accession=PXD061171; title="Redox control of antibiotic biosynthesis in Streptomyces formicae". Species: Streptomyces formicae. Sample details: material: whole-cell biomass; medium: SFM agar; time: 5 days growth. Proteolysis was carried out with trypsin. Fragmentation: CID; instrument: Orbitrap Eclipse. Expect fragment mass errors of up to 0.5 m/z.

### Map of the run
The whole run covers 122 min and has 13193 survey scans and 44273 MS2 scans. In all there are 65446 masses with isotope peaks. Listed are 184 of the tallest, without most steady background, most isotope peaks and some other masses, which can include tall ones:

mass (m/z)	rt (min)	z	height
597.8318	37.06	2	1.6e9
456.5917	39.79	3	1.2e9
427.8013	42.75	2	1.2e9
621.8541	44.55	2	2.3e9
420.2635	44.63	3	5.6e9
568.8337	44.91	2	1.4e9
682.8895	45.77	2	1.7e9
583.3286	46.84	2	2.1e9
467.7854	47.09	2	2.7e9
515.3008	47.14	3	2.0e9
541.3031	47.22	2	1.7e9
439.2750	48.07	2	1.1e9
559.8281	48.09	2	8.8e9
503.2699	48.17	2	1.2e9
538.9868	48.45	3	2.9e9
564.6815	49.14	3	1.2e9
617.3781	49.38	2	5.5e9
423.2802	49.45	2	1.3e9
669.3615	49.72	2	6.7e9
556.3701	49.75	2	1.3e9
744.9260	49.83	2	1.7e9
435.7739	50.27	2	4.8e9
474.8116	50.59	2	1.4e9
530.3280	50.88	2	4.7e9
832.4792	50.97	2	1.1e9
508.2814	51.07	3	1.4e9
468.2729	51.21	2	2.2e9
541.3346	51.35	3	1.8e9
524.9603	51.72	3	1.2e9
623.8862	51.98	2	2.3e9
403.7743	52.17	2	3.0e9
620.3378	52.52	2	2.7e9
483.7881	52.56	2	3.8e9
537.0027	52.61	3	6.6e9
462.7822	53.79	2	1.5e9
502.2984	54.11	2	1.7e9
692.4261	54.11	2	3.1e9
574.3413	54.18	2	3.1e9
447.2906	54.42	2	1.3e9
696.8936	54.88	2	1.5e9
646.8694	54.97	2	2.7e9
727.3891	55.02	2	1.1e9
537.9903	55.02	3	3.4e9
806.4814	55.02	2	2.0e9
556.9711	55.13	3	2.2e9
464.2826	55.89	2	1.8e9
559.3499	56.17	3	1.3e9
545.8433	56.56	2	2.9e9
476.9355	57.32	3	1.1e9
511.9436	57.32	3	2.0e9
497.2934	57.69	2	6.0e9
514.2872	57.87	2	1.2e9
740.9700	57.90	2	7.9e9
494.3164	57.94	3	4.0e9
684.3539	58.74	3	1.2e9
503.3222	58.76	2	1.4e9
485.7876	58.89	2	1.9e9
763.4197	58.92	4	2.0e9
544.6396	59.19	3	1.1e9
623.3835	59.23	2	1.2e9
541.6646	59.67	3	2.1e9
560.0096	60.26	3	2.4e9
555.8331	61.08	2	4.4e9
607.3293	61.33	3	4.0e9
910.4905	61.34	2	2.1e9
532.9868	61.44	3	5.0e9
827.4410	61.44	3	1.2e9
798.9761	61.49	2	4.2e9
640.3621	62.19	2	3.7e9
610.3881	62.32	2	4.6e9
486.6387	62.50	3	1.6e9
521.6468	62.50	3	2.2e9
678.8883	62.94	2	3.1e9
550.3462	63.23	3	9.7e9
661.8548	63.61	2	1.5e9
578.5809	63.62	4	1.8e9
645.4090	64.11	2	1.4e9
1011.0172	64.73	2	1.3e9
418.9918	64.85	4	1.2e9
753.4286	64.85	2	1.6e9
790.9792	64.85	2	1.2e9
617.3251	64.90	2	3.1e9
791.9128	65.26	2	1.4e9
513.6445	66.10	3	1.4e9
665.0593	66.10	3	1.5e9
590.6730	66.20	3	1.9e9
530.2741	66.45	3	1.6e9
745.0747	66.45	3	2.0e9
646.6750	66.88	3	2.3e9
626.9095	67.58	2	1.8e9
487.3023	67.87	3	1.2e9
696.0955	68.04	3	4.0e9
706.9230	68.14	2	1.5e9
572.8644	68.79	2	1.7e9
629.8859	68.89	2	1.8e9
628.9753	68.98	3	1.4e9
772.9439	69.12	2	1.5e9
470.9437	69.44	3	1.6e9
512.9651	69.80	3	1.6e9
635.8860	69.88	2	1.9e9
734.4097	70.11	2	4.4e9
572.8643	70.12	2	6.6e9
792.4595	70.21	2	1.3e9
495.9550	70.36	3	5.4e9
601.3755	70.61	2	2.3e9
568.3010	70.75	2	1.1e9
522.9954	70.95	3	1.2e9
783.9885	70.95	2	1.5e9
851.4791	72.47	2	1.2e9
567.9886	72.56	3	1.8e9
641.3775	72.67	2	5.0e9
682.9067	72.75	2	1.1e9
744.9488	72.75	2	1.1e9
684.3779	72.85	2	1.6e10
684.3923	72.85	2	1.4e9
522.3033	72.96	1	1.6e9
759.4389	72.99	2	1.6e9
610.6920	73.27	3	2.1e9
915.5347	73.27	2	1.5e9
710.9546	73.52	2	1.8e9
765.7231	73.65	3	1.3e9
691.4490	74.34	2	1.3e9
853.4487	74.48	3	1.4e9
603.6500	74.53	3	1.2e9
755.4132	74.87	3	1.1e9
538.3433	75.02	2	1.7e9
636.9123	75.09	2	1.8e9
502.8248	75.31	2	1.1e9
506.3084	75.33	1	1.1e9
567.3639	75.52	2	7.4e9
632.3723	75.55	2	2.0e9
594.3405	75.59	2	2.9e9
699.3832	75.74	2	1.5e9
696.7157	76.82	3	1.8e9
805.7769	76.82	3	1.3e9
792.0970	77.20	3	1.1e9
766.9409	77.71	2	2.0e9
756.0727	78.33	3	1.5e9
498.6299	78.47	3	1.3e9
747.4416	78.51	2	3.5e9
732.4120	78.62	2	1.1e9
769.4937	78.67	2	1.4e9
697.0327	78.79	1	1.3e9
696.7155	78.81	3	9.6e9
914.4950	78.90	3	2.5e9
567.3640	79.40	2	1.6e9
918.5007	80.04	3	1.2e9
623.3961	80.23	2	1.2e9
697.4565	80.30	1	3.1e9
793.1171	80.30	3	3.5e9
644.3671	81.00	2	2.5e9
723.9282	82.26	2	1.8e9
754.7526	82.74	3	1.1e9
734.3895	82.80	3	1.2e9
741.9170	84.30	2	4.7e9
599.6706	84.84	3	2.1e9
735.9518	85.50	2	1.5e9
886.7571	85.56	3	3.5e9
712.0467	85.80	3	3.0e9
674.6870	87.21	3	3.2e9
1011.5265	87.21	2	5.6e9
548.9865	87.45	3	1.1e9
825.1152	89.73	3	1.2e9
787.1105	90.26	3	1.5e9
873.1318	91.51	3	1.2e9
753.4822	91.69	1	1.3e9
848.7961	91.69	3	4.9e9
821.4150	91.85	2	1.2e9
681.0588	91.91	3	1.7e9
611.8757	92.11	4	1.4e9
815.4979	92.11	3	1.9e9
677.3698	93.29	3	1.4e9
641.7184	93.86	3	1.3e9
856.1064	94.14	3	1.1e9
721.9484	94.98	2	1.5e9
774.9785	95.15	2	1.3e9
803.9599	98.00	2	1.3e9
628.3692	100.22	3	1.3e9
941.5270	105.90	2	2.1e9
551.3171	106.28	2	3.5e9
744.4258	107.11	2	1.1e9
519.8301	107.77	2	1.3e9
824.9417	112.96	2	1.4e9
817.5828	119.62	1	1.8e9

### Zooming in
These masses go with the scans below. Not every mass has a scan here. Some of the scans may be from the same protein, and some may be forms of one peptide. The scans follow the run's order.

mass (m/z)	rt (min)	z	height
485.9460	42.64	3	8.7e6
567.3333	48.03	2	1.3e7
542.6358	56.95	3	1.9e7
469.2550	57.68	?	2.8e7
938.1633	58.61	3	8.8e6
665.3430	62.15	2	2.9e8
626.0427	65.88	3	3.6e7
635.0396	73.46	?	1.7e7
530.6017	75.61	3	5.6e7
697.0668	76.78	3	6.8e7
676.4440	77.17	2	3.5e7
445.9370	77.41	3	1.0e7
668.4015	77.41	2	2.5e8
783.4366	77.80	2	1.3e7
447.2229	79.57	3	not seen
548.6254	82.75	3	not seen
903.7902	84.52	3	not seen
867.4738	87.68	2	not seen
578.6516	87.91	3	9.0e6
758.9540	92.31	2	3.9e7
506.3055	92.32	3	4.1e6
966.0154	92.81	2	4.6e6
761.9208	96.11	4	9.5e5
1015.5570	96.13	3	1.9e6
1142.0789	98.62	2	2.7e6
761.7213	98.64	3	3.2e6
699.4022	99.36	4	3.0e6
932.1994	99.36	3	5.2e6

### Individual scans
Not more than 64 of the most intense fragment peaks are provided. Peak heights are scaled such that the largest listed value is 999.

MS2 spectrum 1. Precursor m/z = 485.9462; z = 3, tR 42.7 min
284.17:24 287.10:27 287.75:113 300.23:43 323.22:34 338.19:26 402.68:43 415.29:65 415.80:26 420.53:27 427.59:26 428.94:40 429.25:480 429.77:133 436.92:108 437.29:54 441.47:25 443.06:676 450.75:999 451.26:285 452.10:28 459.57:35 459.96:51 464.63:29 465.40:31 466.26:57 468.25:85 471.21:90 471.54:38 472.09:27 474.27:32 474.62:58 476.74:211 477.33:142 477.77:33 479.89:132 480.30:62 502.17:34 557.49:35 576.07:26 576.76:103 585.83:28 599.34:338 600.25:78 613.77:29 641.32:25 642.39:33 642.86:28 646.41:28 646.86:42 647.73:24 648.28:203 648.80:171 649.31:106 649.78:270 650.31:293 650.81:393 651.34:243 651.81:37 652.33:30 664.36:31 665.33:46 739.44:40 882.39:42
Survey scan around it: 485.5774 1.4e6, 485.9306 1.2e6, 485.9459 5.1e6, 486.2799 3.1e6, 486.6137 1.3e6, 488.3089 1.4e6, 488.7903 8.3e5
What it could be: not identified

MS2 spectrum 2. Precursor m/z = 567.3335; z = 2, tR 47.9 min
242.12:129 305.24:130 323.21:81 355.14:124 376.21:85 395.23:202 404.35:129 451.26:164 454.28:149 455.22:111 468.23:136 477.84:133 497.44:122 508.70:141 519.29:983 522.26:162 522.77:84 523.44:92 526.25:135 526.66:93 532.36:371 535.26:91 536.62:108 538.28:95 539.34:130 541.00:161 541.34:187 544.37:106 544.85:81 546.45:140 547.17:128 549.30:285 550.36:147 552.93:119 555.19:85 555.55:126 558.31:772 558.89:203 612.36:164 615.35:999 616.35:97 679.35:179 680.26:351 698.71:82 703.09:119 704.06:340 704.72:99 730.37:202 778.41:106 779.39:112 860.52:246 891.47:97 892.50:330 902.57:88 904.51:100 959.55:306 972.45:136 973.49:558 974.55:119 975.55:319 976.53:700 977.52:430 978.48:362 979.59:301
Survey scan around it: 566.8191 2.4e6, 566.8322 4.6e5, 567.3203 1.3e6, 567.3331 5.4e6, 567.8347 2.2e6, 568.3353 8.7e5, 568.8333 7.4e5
What it could be:
  (+304.21)-VDVNGAVR - 0.90
Protein: YbaK/aminoacyl-tRNA synthetase-associated domain-containing protein (KY5_1014c, A0A291Q347)
Annotation: 376.21: a1, 404.35: b1, 519.29: b2, 558.31: prec-H2O++, 615.35: y6, 616.35: y6 iso1, 730.37: y7, 860.52: b6, 959.55: b7

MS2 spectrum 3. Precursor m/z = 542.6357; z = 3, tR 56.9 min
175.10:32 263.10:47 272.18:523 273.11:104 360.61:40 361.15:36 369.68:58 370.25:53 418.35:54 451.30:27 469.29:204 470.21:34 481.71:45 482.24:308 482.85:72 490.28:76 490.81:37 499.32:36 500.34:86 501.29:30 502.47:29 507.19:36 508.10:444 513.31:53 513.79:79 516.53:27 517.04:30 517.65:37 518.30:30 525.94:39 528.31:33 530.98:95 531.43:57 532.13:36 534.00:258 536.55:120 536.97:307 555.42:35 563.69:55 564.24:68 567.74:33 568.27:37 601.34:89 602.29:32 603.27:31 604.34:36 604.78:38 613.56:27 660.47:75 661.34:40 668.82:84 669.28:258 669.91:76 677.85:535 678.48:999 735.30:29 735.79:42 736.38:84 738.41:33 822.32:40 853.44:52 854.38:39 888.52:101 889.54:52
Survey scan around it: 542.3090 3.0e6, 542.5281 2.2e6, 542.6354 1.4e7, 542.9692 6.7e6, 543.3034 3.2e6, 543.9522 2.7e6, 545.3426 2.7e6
What it could be:
  (+304.21)-LNQLDHTVEPR - 0.99
Protein: SRPBCC domain-containing protein (KY5_1826c, A0A291Q5Y5)
Annotation: 175.10: y1, 272.18: y2, 369.68: y6++, 482.24: y4-H2O, 500.34: y4, 501.29: y4 iso1, 513.31: b6++, 536.97: prec-H2O+++, 601.34: y5, 602.29: y5 iso1, 660.47: b3, 661.34: b3 iso1, 668.82: b9-H2O++, 677.85: b9++, 738.41: y6, 853.44: y7, 888.52: b5, 889.54: b5 iso1

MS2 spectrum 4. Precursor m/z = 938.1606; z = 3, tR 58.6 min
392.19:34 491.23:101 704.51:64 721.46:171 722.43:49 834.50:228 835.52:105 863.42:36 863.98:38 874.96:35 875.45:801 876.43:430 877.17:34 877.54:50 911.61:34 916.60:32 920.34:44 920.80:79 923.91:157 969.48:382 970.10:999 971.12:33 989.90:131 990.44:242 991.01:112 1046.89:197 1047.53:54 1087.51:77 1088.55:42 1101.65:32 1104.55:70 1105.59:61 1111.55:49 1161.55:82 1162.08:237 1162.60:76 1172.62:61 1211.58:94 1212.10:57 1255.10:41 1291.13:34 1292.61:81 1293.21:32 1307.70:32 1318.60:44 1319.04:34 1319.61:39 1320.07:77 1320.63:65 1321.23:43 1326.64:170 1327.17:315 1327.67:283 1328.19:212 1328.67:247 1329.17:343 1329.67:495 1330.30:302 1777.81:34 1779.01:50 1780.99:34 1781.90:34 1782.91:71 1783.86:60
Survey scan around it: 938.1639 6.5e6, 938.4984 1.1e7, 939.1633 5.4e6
What it could be:
  (+304.21)-SVTEIPAGGTGPVVRPDGPTEGSTAR - 0.90
Protein: Putative secreted protein (KY5_2480, A0A291Q7H2)
Annotation: 392.19: b1, 491.23: y5, 834.50: b5, 835.52: b5 iso1, 863.98: b15++, 875.45: y9, 876.43: y9 iso1, 969.48: b17++, 989.90: y21++, 990.44: y10, 1046.89: y22++ or b19++, 1087.51: y11, 1088.55: y11 iso1, 1111.55: y23++, 1161.55: y24++ or b21++, 1211.58: y25++

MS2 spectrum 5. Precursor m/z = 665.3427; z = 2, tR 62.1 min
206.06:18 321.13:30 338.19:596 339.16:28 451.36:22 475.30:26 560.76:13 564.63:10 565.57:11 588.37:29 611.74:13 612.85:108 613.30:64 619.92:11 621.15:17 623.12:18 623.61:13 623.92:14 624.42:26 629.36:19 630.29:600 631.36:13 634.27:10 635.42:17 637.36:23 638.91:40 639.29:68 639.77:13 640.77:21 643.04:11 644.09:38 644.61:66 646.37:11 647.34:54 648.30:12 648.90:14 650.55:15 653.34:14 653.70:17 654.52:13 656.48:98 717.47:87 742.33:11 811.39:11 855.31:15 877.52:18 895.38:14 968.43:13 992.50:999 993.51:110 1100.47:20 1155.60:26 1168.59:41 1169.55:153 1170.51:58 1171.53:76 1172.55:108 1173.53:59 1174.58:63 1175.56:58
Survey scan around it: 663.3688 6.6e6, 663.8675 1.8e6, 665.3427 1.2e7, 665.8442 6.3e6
What it could be:
  (+304.21)-GLLEC(+57.02)DYR - 0.99
Protein: ATP-dependent 6-phosphofructokinase (pfkA, A0A291Q1J8)
Annotation: 321.13: y2-NH3, 338.19: y2, 475.30: b2, 588.37: b3, 613.30: y4, 656.48: prec-H2O++, 717.47: b4, 877.52: b5, 992.50: b6, 993.51: b6 iso1, 1155.60: b7

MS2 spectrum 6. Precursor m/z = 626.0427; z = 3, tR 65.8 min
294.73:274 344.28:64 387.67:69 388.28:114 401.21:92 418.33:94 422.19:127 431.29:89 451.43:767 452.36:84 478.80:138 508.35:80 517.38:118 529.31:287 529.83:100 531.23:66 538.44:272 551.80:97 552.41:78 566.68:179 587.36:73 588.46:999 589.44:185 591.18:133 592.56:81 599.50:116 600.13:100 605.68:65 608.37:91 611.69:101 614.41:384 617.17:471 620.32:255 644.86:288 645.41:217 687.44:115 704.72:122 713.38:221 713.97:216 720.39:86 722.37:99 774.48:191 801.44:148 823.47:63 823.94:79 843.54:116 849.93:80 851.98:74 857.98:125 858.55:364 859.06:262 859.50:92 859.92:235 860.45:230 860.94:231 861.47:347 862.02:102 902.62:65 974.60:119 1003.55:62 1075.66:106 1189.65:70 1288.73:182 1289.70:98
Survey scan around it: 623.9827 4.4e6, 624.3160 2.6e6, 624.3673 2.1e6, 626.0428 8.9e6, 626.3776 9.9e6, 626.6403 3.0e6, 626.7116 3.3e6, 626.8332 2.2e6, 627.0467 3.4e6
What it could be:
  (+304.21)-LVQESLTNVHK(+304.21) - 0.99
Protein: histidine kinase (KY5_0643c, A0A291Q1P7)
Annotation: 294.73: y2++, 344.28: y3++, 387.67: b4++, 401.21: y4++, 418.33: b1, 422.19: b5-H2O++, 431.29: b5++, 451.43: y1, 452.36: y1 iso1, 478.80: b6-H2O++, 508.35: y6++, 517.38: b2, 529.31: b7-H2O++, 538.44: b7++, 551.80: y7++, 588.46: y2, 589.44: y2 iso1, 620.32: prec-H2O+++, 644.86: b9++, 645.41: b3, 687.44: y3, 713.38: b10++, 774.48: b4, 801.44: y4, 861.47: b5, 902.62: y5, 974.60: b6, 1075.66: b7, 1189.65: b8, 1288.73: b9, 1289.70: b9 iso1

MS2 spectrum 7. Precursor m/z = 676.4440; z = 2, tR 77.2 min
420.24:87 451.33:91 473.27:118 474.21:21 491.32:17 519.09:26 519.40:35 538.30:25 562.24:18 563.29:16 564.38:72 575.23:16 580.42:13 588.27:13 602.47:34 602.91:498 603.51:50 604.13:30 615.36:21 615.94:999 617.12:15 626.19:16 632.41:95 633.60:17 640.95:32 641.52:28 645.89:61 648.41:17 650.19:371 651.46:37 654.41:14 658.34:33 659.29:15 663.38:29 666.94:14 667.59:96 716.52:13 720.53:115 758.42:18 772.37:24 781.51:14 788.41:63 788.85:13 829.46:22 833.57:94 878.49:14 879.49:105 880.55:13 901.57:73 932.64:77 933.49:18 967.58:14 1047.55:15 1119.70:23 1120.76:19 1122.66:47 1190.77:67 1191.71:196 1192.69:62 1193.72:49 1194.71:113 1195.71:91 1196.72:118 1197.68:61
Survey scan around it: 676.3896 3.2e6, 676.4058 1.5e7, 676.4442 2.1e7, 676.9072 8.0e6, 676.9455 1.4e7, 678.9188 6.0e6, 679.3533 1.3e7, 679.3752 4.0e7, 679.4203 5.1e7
What it could be:
  (+304.21)-DVIGVLK(+304.21) - 0.99
Protein: histidine kinase (KY5_0643c, A0A291Q1P7)
Annotation: 420.24: b1, 451.33: y1, 519.40: b2, 564.38: y2, 615.36: b3-NH3, 632.41: b3, 633.60: b3 iso1, 663.38: y3, 667.59: prec-H2O++, 720.53: y4, 788.41: b5, 833.57: y5, 901.57: b6, 932.64: y6, 933.49: y6 iso1

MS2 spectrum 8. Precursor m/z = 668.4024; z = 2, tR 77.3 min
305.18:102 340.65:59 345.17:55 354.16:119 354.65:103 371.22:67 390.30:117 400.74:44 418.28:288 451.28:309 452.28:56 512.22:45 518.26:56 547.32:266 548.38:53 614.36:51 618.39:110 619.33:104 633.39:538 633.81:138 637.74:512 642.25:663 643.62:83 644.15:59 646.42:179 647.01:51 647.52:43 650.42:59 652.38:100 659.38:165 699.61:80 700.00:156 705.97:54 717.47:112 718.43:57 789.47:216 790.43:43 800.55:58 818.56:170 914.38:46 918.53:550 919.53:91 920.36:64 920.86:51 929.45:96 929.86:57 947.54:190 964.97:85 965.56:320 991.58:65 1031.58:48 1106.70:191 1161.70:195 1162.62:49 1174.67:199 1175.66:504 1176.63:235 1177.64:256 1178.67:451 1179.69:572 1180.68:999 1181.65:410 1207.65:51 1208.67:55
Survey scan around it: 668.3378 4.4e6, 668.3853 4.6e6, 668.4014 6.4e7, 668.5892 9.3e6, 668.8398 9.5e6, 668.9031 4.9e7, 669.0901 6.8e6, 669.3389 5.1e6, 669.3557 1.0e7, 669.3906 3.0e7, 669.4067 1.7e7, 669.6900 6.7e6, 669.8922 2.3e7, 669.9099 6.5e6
What it could be:
  (+304.21)-IEAVTFPVR - 0.99
Protein: Putative secreted protein (KY5_2480, A0A291Q7H2)
Annotation: 354.16: y3-NH3, 371.22: y3, 390.30: a1, 418.28: b1, 518.26: y4, 547.32: b2, 548.38: b2 iso1, 618.39: b3, 619.33: y5, 659.38: prec-H2O++, 717.47: b4, 789.47: y7, 790.43: y7 iso1, 800.55: b5-H2O, 818.56: b5, 918.53: y8, 919.53: y8 iso1, 947.54: b6-H2O, 965.56: b6, 1161.70: b8, 1162.62: b8 iso1

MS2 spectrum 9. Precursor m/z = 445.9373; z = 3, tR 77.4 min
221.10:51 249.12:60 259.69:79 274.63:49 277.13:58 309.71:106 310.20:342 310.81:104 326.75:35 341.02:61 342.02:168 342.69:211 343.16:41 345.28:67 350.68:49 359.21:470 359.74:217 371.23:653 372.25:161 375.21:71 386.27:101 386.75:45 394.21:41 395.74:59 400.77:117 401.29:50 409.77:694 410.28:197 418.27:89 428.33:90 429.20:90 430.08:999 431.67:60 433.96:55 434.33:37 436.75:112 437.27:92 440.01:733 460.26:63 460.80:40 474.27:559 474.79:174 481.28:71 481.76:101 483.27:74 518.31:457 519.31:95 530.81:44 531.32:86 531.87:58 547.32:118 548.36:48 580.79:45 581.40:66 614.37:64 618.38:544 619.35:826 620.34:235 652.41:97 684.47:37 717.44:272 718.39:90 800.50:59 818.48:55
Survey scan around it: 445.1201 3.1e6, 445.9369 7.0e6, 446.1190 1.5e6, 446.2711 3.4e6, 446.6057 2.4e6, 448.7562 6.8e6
The same neutral mass as scan 8, at another charge and at about the same time. The peaks in common include scan 8's b1, b2, b3, b4, b5, y3, y4 and y5.
What it could be:
  (+304.21)-IEAVTFPVR - 0.99
Protein: Putative secreted protein (KY5_2480, A0A291Q7H2)
Annotation: 259.69: y4++, 310.20: y5++, 359.21: b4++, 371.23: y3, 372.25: y3 iso1, 386.27: y7-H2O++, 400.77: b5-H2O++, 409.77: b5++, 418.27: b1, 440.01: prec-H2O+++, 474.27: b6-H2O++, 483.27: b6++, 518.31: y4, 531.87: b7++, 547.32: b2, 548.36: b2 iso1, 581.40: b8++, 618.38: b3, 619.35: y5, 620.34: y5 iso1, 717.44: b4, 800.50: b5-H2O, 818.48: b5

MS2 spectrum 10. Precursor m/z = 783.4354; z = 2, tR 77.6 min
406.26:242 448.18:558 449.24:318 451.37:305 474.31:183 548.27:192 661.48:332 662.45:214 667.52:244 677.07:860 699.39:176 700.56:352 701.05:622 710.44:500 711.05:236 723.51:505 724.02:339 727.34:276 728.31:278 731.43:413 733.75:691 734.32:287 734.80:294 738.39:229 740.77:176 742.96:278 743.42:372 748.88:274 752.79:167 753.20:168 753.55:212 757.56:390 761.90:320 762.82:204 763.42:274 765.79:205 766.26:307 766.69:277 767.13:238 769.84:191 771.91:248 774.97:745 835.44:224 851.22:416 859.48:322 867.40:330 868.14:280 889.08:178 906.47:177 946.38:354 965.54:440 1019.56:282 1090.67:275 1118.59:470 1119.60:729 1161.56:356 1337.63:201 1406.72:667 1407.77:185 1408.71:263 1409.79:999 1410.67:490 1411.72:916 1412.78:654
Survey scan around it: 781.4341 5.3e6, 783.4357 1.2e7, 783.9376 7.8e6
What it could be:
  (+304.21)-TAALATLGDLC(+57.02)R - 0.90
Protein: Aminopeptidase N (KY5_1979c, A0A291Q691)
Annotation: 406.26: b1, 448.18: y3, 548.27: b3, 661.48: b4, 946.38: b7, 1118.59: b9

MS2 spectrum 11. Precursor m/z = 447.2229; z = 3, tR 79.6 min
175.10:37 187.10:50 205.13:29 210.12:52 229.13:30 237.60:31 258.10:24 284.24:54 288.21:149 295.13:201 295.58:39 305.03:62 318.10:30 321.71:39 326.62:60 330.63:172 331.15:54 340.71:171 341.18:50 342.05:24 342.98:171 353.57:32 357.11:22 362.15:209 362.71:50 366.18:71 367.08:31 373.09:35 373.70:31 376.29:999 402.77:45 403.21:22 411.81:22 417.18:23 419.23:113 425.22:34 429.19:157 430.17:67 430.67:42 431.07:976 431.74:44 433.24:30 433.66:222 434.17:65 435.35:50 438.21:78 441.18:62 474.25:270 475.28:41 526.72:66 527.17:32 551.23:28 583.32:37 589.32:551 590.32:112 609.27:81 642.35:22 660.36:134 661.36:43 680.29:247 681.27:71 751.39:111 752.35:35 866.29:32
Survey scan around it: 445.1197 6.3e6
What it could be:
  DVHAWAADWLR - 0.99
Protein: Aminopeptidase N (KY5_1979c, A0A291Q691)
Annotation: 175.10: y1, 187.10: a2, 288.21: y2, 295.13: y4++, 330.63: y5++, 340.71: b6++, 366.18: y6++, 376.29: b7++, 433.66: b8++, 474.25: y3, 475.28: y3 iso1, 526.72: b9++, 583.32: b10++, 589.32: y4, 590.32: y4 iso1, 609.27: b5, 660.36: y5, 661.36: y5 iso1, 680.29: b6, 681.27: b6 iso1, 751.39: b7, 752.35: b7 iso1, 866.29: b8

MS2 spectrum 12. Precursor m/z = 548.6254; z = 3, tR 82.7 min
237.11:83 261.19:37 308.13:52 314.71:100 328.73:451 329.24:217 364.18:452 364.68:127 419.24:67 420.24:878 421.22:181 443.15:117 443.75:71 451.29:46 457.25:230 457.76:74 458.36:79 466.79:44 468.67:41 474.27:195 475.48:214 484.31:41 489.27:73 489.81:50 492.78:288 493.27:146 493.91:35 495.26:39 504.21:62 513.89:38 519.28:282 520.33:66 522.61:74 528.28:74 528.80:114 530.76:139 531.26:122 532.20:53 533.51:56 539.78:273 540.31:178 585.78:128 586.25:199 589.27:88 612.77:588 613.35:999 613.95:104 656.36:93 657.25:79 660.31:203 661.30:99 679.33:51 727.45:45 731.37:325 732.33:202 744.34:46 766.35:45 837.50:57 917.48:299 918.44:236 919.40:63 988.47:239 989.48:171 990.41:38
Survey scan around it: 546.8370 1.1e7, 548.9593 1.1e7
Compared with scan 11, this peptide measures about 304.21 Da heavier. The peaks in common include scan 11's y3, y4 and y5. Moved by the same mass, divided by the ion's charge: that scan's b6++ to 492.78, b7++ to 528.28, b8++ to 586.25.
What it could be:
  (+304.21)-DVHAWAADWLR - 0.99
Protein: Aminopeptidase N (KY5_1979c, A0A291Q691)
Annotation: 328.73: b3++, 364.18: b4++, 420.24: b1, 421.22: b1 iso1, 457.25: b5++ or y3-NH3, 474.27: y3, 492.78: b6++, 519.28: b2, 520.33: b2 iso1, 528.28: b7++, 586.25: b8++, 589.27: y4, 612.77: y10++, 656.36: b3, 660.31: y5, 661.30: y5 iso1, 727.45: b4, 731.37: y6, 732.33: y6 iso1, 917.48: y7, 988.47: y8, 989.48: y8 iso1

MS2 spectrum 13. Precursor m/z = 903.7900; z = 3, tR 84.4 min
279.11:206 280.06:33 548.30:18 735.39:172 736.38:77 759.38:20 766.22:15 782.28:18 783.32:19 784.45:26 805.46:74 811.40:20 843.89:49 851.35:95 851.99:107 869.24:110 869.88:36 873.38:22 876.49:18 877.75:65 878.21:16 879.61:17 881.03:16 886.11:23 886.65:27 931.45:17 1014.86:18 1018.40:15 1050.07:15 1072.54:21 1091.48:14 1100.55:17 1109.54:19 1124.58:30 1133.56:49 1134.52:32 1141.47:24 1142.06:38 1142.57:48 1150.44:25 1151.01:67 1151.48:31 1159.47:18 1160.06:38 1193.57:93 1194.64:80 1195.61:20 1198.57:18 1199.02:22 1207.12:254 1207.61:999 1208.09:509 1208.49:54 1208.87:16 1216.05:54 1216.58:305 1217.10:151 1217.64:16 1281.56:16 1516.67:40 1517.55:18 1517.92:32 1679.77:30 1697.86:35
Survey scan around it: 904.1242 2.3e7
What it could be:
  (+304.21)-TETVPVSDPASQPQWTSTTLPY - 0.90
Protein: Putative secreted protein (KY5_2480, A0A291Q7H2)
Annotation: 279.11: y2, 735.39: b4, 736.38: b4 iso1, 759.38: b12++, 1133.56: b8, 1134.52: b8 iso1, 1160.06: b19++, 1193.57: y10, 1194.64: y10 iso1, 1207.61: b20-H2O++, 1216.58: b20++, 1516.67: b12, 1517.55: b12 iso1

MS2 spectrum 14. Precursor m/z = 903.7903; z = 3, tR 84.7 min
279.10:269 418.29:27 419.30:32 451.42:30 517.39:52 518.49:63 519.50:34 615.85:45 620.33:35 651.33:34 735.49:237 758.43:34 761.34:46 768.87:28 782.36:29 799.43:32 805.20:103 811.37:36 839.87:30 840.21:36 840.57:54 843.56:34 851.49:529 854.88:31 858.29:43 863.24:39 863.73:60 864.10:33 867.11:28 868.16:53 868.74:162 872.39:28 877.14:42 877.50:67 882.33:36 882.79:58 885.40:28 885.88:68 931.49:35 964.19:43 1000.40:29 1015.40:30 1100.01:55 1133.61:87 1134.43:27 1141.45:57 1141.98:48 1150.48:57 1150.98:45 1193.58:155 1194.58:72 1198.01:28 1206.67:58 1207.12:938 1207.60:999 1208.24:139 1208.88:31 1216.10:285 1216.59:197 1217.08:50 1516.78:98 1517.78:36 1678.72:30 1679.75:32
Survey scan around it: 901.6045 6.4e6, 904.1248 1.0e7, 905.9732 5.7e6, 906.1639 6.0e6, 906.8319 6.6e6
Same precursor as scan 13 and at about the same time. Recurring here: that scan's b4, b8, b12, b20++, y2 and y10.
What it could be:
  (+304.21)-TETVPVSDPASQPQWTSTTLPY - 0.90
Protein: Putative secreted protein (KY5_2480, A0A291Q7H2)
Annotation: 279.10: y2, 517.39: b2-H2O, 735.49: b4, 782.36: y7, 931.49: b6, 1100.01: b18-H2O++, 1133.61: b8, 1134.43: b8 iso1, 1193.58: y10, 1194.58: y10 iso1, 1207.60: b20-H2O++, 1216.10: b20++, 1516.78: b12, 1517.78: b12 iso1

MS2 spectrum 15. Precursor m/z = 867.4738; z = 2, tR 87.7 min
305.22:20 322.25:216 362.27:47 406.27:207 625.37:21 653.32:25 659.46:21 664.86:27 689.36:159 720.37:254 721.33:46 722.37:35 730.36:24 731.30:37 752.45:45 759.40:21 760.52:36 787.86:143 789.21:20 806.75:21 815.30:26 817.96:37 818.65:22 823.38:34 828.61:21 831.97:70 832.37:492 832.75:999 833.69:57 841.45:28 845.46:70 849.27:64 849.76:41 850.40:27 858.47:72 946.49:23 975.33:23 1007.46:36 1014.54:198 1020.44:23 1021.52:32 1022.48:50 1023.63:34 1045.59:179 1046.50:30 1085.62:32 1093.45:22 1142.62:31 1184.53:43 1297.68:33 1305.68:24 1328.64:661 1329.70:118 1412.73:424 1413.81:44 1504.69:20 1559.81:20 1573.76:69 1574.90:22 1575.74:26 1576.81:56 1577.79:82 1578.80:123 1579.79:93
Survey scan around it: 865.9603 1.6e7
What it could be:
  (+304.21)-TPGEPLDAVIDFR - 0.99
Protein: SRPBCC domain-containing protein (KY5_1826c, A0A291Q5Y5)
Annotation: 305.22: y2-NH3, 322.25: y2, 406.27: b1, 664.86: y12++, 689.36: b4, 720.37: y6, 721.33: y6 iso1, 858.47: prec-H2O++, 1014.54: b7, 1045.59: y9, 1046.50: y9 iso1, 1085.62: b8, 1184.53: b9, 1297.68: b10, 1328.64: y12, 1329.70: y12 iso1, 1412.73: b11, 1413.81: b11 iso1, 1559.81: b12

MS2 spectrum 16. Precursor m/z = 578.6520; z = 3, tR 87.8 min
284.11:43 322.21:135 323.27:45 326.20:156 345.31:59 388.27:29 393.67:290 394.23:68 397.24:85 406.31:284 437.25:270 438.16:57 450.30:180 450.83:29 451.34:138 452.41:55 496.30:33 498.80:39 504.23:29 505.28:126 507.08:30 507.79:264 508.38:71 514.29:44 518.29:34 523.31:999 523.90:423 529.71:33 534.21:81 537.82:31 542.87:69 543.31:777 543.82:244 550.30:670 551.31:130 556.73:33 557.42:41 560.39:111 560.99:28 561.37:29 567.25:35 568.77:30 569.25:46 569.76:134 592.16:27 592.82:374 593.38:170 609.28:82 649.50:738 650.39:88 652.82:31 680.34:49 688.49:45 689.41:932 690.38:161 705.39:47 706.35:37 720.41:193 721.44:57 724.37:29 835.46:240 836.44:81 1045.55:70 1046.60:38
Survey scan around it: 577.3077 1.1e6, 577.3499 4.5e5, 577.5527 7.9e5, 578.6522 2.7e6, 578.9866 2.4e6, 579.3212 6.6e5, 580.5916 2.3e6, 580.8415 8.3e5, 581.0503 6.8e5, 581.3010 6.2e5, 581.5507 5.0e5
The same neutral mass as scan 15, in a different charge state and at about the same time. Shared peaks include that scan's b1, b4, y2, y6 and y9.
What it could be:
  (+304.21)-TPGEPLDAVIDFR - 0.99
Protein: SRPBCC domain-containing protein (KY5_1826c, A0A291Q5Y5)
Annotation: 322.21: y2, 406.31: b1, 437.25: y3, 438.16: y3 iso1, 450.30: b6++, 498.80: b7-H2O++, 507.79: b7++, 523.31: y9++, 543.31: b8++, 550.30: y4, 551.31: y4 iso1, 560.39: b3, 592.82: b9++, 649.50: b10++ or y5, 689.41: b4, 690.38: b4 iso1, 720.41: y6, 721.44: y6 iso1, 835.46: y7, 836.44: y7 iso1, 1045.55: y9, 1046.60: y9 iso1

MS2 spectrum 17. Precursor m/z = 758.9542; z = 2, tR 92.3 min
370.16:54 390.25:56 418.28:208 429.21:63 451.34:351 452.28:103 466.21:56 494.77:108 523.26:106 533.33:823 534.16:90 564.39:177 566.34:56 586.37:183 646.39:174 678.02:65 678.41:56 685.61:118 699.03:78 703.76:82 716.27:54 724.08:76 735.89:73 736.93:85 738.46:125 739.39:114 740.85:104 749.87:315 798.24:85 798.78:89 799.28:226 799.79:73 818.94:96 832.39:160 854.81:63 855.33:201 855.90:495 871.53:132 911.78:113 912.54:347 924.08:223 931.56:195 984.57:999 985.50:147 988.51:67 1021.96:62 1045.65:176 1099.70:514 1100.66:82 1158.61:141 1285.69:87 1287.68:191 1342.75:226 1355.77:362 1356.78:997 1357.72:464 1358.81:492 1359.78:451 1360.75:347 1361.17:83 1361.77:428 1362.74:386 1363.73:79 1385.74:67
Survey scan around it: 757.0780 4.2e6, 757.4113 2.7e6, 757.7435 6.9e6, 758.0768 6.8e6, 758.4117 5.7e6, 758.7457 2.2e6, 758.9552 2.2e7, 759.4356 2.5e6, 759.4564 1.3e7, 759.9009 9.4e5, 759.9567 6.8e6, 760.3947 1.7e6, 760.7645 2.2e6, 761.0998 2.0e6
What it could be:
  (+304.21)-LDLDAVGGILAR - 0.99
Protein: ATP-dependent 6-phosphofructokinase (pfkA, A0A291Q1J8)
Annotation: 390.25: a1, 418.28: b1, 533.33: b2, 534.16: b2 iso1, 586.37: y6, 646.39: b3, 738.46: y8-H2O, 749.87: prec-H2O++, 832.39: b5, 871.53: y9, 931.56: b6, 984.57: y10, 985.50: y10 iso1, 988.51: b7, 1045.65: b8, 1099.70: y11, 1100.66: y11 iso1, 1158.61: b9, 1342.75: b11

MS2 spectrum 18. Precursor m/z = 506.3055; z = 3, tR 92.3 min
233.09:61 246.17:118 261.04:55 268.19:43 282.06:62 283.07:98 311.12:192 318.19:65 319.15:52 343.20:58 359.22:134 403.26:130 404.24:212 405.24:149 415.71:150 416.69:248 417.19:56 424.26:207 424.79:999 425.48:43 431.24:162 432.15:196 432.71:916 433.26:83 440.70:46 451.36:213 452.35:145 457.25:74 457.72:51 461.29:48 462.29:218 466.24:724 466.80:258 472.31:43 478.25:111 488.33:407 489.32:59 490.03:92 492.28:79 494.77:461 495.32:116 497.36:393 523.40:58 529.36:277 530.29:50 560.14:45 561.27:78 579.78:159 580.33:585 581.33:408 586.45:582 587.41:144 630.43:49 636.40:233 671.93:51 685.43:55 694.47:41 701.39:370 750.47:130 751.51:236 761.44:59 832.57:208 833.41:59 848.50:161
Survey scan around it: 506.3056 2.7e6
What it could be:
  (+304.21)-LDLDAVGGILAR - 0.90
Protein: ATP-dependent 6-phosphofructokinase (pfkA, A0A291Q1J8)
Annotation: 246.17: y2, 343.20: y7++, 359.22: y3, 466.24: b6++, 472.31: y4, 494.77: b7++, 523.40: b8++, 529.36: y5, 530.29: y5 iso1, 580.33: b9++, 586.45: y6, 587.41: y6 iso1, 636.40: b10++, 671.93: b11++, 685.43: y7, 761.44: b4, 832.57: b5, 833.41: b5 iso1

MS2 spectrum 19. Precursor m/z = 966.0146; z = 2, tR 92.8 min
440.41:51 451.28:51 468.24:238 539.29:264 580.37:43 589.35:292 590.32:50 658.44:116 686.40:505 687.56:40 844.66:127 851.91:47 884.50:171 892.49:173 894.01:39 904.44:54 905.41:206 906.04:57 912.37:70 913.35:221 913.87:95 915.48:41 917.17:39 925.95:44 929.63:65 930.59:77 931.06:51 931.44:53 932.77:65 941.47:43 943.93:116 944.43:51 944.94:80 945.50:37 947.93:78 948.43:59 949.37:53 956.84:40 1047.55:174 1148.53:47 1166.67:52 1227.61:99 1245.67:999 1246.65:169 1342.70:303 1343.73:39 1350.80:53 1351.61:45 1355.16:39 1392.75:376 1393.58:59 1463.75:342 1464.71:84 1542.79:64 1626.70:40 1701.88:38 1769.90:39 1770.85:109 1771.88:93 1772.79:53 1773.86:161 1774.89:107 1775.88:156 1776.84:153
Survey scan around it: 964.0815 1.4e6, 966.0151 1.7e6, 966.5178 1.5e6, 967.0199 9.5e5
What it could be:
  (+304.21)-YAFPTPFVDAETLR - 0.99
Protein: Aminopeptidase N (KY5_1979c, A0A291Q691)
Annotation: 440.41: a1, 468.24: b1, 539.29: b2, 589.35: y5, 590.32: y5 iso1, 658.44: a3, 686.40: b3, 687.56: b3 iso1, 884.50: b5, 1047.55: y9, 1148.53: y10, 1227.61: b8 or y11-H2O, 1245.67: y11, 1246.65: y11 iso1, 1342.70: b9, 1343.73: b9 iso1, 1392.75: y12, 1393.58: y12 iso1, 1463.75: y13, 1464.71: y13 iso1, 1542.79: b11

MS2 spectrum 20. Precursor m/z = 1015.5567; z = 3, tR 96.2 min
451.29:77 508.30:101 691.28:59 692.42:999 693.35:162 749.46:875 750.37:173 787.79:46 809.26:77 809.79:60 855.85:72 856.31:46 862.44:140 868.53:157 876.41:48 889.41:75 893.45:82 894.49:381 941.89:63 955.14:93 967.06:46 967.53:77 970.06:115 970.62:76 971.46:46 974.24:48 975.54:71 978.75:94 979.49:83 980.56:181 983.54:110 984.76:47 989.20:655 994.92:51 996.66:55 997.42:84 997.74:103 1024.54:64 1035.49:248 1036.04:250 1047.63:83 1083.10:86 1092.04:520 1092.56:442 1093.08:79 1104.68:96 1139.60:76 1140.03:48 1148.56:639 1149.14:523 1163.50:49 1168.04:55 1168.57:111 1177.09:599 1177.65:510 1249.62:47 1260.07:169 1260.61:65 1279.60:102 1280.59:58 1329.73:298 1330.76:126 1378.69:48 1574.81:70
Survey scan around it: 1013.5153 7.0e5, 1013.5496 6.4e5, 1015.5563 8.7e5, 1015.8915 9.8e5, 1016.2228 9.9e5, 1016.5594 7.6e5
What it could be:
  (+304.21)-VELGWGTGPGAPDADASALLLGPSGK(+304.21) - 0.90
Protein: Tellurium resistance protein TerA (KY5_0837c, A0A291Q2Z3)
Annotation: 451.29: y1, 508.30: y2, 692.42: y4, 693.35: y4 iso1, 749.46: y5, 750.37: y5 iso1, 862.44: y6, 889.41: b5, 894.49: y16++, 970.06: b18-H2O++, 975.54: y7, 978.75: b18++, 1035.49: b19++, 1047.63: b7, 1083.10: b20-H2O++, 1092.04: b20++, 1104.68: b8, 1139.60: b21-H2O++, 1148.56: b21++, 1168.57: b22-H2O++ or b22-NH3++, 1177.09: b22++, 1260.07: b24-H2O++, 1329.73: b11, 1330.76: b11 iso1

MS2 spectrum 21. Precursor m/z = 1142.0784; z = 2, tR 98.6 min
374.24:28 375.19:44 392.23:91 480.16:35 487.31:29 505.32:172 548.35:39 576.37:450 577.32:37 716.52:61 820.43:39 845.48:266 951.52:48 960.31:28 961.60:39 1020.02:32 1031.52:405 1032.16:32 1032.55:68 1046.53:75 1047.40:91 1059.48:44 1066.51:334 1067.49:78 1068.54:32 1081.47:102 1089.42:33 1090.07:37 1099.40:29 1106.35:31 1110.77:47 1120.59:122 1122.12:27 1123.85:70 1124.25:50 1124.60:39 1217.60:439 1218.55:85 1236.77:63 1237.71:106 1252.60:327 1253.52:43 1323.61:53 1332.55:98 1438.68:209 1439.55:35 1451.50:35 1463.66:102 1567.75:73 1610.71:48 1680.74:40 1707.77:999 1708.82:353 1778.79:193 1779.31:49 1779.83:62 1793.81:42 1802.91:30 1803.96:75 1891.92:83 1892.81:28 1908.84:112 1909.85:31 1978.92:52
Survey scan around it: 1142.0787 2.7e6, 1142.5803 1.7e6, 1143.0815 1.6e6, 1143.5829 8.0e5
What it could be:
  (+304.21)-SLAPFMDADADEILDVTR - 0.99
Protein: Aminopeptidase N (KY5_1979c, A0A291Q691)
Annotation: 375.19: y3, 392.23: b1, 487.31: b2-H2O, 505.32: b2, 548.35: a3, 576.37: b3, 577.32: b3 iso1, 716.52: y6, 820.43: b5, 845.48: y7, 951.52: b6, 1031.52: y9, 1066.51: b7, 1067.49: b7 iso1, 1120.59: b8-NH3, 1217.60: y11, 1218.55: y11 iso1, 1252.60: b9, 1253.52: b9 iso1, 1323.61: b10, 1332.55: y12, 1438.68: b11, 1439.55: b11 iso1, 1463.66: y13, 1567.75: b12, 1610.71: y14, 1680.74: b13, 1707.77: y15, 1708.82: y15 iso1, 1778.79: y16, 1793.81: b14, 1891.92: y17, 1892.81: y17 iso1, 1908.84: b15, 1909.85: b15 iso1

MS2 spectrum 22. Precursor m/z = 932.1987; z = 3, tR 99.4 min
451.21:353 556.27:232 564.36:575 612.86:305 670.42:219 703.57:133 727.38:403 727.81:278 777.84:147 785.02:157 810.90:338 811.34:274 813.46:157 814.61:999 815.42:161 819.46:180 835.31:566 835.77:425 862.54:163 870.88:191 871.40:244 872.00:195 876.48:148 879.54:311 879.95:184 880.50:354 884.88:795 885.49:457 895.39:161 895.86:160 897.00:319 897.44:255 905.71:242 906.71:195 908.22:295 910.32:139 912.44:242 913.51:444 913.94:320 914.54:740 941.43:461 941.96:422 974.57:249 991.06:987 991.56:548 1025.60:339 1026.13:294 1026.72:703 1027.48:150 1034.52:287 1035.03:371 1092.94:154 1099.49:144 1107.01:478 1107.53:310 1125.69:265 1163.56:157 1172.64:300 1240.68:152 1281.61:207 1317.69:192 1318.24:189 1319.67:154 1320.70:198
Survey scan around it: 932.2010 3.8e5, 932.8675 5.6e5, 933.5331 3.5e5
What it could be:
  (+304.21)-ALLTAAEHIDNTDVLVSYLK(+304.21) - 0.99
Protein: nitric oxide dioxygenase (KY5_4021c, A0A291QBF7)
Annotation: 451.21: y1, 556.27: b8++, 564.36: y2, 612.86: b9++, 670.42: b10++, 703.57: b4, 727.38: y3 or b11++, 777.84: b12++, 814.61: y4, 815.42: y4 iso1, 835.31: b13++, 884.88: b14++, 913.51: y5, 941.43: b15++, 974.57: b7, 991.06: b16++, 1026.72: y6, 1035.03: b17++, 1125.69: y7, 1163.56: b19-H2O++, 1172.64: b19++, 1240.68: y8

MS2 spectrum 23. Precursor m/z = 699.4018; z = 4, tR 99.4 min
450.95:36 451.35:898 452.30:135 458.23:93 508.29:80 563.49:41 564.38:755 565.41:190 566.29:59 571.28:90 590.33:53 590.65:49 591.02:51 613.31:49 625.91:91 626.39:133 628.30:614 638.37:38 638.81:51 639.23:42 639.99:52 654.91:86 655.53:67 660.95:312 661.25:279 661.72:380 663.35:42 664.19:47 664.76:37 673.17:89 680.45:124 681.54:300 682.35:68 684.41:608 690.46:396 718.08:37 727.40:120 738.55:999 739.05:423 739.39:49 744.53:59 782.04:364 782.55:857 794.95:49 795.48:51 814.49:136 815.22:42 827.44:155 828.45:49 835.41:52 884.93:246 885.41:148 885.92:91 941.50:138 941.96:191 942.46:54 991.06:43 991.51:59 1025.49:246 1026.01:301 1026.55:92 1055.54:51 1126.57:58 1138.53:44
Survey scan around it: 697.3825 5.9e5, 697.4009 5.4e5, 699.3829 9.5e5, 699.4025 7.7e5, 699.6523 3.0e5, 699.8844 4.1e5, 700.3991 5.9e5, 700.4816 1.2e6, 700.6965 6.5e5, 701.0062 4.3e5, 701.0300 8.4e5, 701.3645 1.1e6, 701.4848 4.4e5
The same neutral mass as scan 22, in a different charge state and at about the same time. Shared peaks include that scan's b13++, b14++, b16++, y1, y2 and y4.
What it could be:
  (+304.21)-ALLTAAEHIDNTDVLVSYLK(+304.21) - 0.90
Protein: nitric oxide dioxygenase (KY5_4021c, A0A291QBF7)
Annotation: 451.35: y1, 452.30: y1 iso1, 564.38: y2, 565.41: y2 iso1, 727.40: y3 or b11++, 814.49: y4, 827.44: b6-H2O, 828.45: b6-H2O iso1, 835.41: b13++, 884.93: b14++, 941.96: b15++, 991.06: b16++, 1025.49: b17-H2O++

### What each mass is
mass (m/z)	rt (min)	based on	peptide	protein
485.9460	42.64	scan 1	not assigned	-
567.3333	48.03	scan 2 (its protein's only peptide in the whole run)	(+304.21)-VDVNGAVR	YbaK/aminoacyl-tRNA synthetase-associated domain-containing protein (A0A291Q347) (rests on one peptide)
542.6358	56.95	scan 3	(+304.21)-LNQLDHTVEPR	SRPBCC domain-containing protein (A0A291Q5Y5)
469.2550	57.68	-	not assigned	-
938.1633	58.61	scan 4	(+304.21)-SVTEIPAGGTGPVVRPDGPTEGSTAR	Putative secreted protein (A0A291Q7H2)
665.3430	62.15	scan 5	(+304.21)-GLLEC(+57.02)DYR	pfkA
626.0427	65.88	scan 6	(+304.21)-LVQESLTNVHK(+304.21)	histidine kinase (A0A291Q1P7)
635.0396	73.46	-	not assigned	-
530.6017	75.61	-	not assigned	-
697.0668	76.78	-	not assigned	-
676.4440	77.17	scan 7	(+304.21)-DVIGVLK(+304.21)	histidine kinase (A0A291Q1P7)
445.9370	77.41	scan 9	(+304.21)-IEAVTFPVR	Putative secreted protein (A0A291Q7H2)
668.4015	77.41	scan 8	(+304.21)-IEAVTFPVR	Putative secreted protein (A0A291Q7H2)
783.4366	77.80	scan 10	(+304.21)-TAALATLGDLC(+57.02)R	Aminopeptidase N (A0A291Q691)
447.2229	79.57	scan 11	DVHAWAADWLR	Aminopeptidase N (A0A291Q691)
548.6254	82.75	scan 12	(+304.21)-DVHAWAADWLR	Aminopeptidase N (A0A291Q691)
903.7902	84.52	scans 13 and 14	(+304.21)-TETVPVSDPASQPQWTSTTLPY	Putative secreted protein (A0A291Q7H2)
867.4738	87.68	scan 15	(+304.21)-TPGEPLDAVIDFR	SRPBCC domain-containing protein (A0A291Q5Y5)
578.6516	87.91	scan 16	(+304.21)-TPGEPLDAVIDFR	SRPBCC domain-containing protein (A0A291Q5Y5)
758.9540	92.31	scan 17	(+304.21)-LDLDAVGGILAR	pfkA
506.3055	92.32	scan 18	(+304.21)-LDLDAVGGILAR	pfkA
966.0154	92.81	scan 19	(+304.21)-YAFPTPFVDAETLR	Aminopeptidase N (A0A291Q691)
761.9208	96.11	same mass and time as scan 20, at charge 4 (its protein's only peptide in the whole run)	(+304.21)-VELGWGTGPGAPDADASALLLGPSGK(+304.21)	Tellurium resistance protein TerA (A0A291Q2Z3) (rests on one peptide)
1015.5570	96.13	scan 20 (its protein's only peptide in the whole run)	(+304.21)-VELGWGTGPGAPDADASALLLGPSGK(+304.21)	Tellurium resistance protein TerA (A0A291Q2Z3) (rests on one peptide)
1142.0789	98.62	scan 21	(+304.21)-SLAPFMDADADEILDVTR	Aminopeptidase N (A0A291Q691)
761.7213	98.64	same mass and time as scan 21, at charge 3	(+304.21)-SLAPFMDADADEILDVTR	Aminopeptidase N (A0A291Q691)
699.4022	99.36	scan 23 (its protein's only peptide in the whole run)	(+304.21)-ALLTAAEHIDNTDVLVSYLK(+304.21)	nitric oxide dioxygenase (A0A291QBF7) (rests on one peptide)
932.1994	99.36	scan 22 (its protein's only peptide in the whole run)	(+304.21)-ALLTAAEHIDNTDVLVSYLK(+304.21)	nitric oxide dioxygenase (A0A291QBF7) (rests on one peptide)

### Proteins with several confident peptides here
- Scans 3, 15 and 16: 2 peptides of SRPBCC domain-containing protein (KY5_1826c, A0A291Q5Y5). These scans cover residues 80-90 and 180-192 of its 247 residues.
- Scans 4, 8, 9, 13 and 14: 3 peptides of Putative secreted protein (KY5_2480, A0A291Q7H2). These scans cover residues 207-215, 271-292 and 310-335 of its 416 residues.
- Scans 5, 17 and 18: 2 peptides of ATP-dependent 6-phosphofructokinase (pfkA, A0A291Q1J8). These scans cover residues 43-50 and 52-63 of its 341 residues.
- Scans 6 and 7: 2 peptides of histidine kinase (KY5_0643c, A0A291Q1P7). These scans cover residues 284-290 and 344-354 of its 461 residues.
- Scans 10, 11, 12, 19 and 21: 4 peptides of Aminopeptidase N (KY5_1979c, A0A291Q691). These scans cover residues 213-230, 434-444, 613-624 and 786-799 of its 842 residues.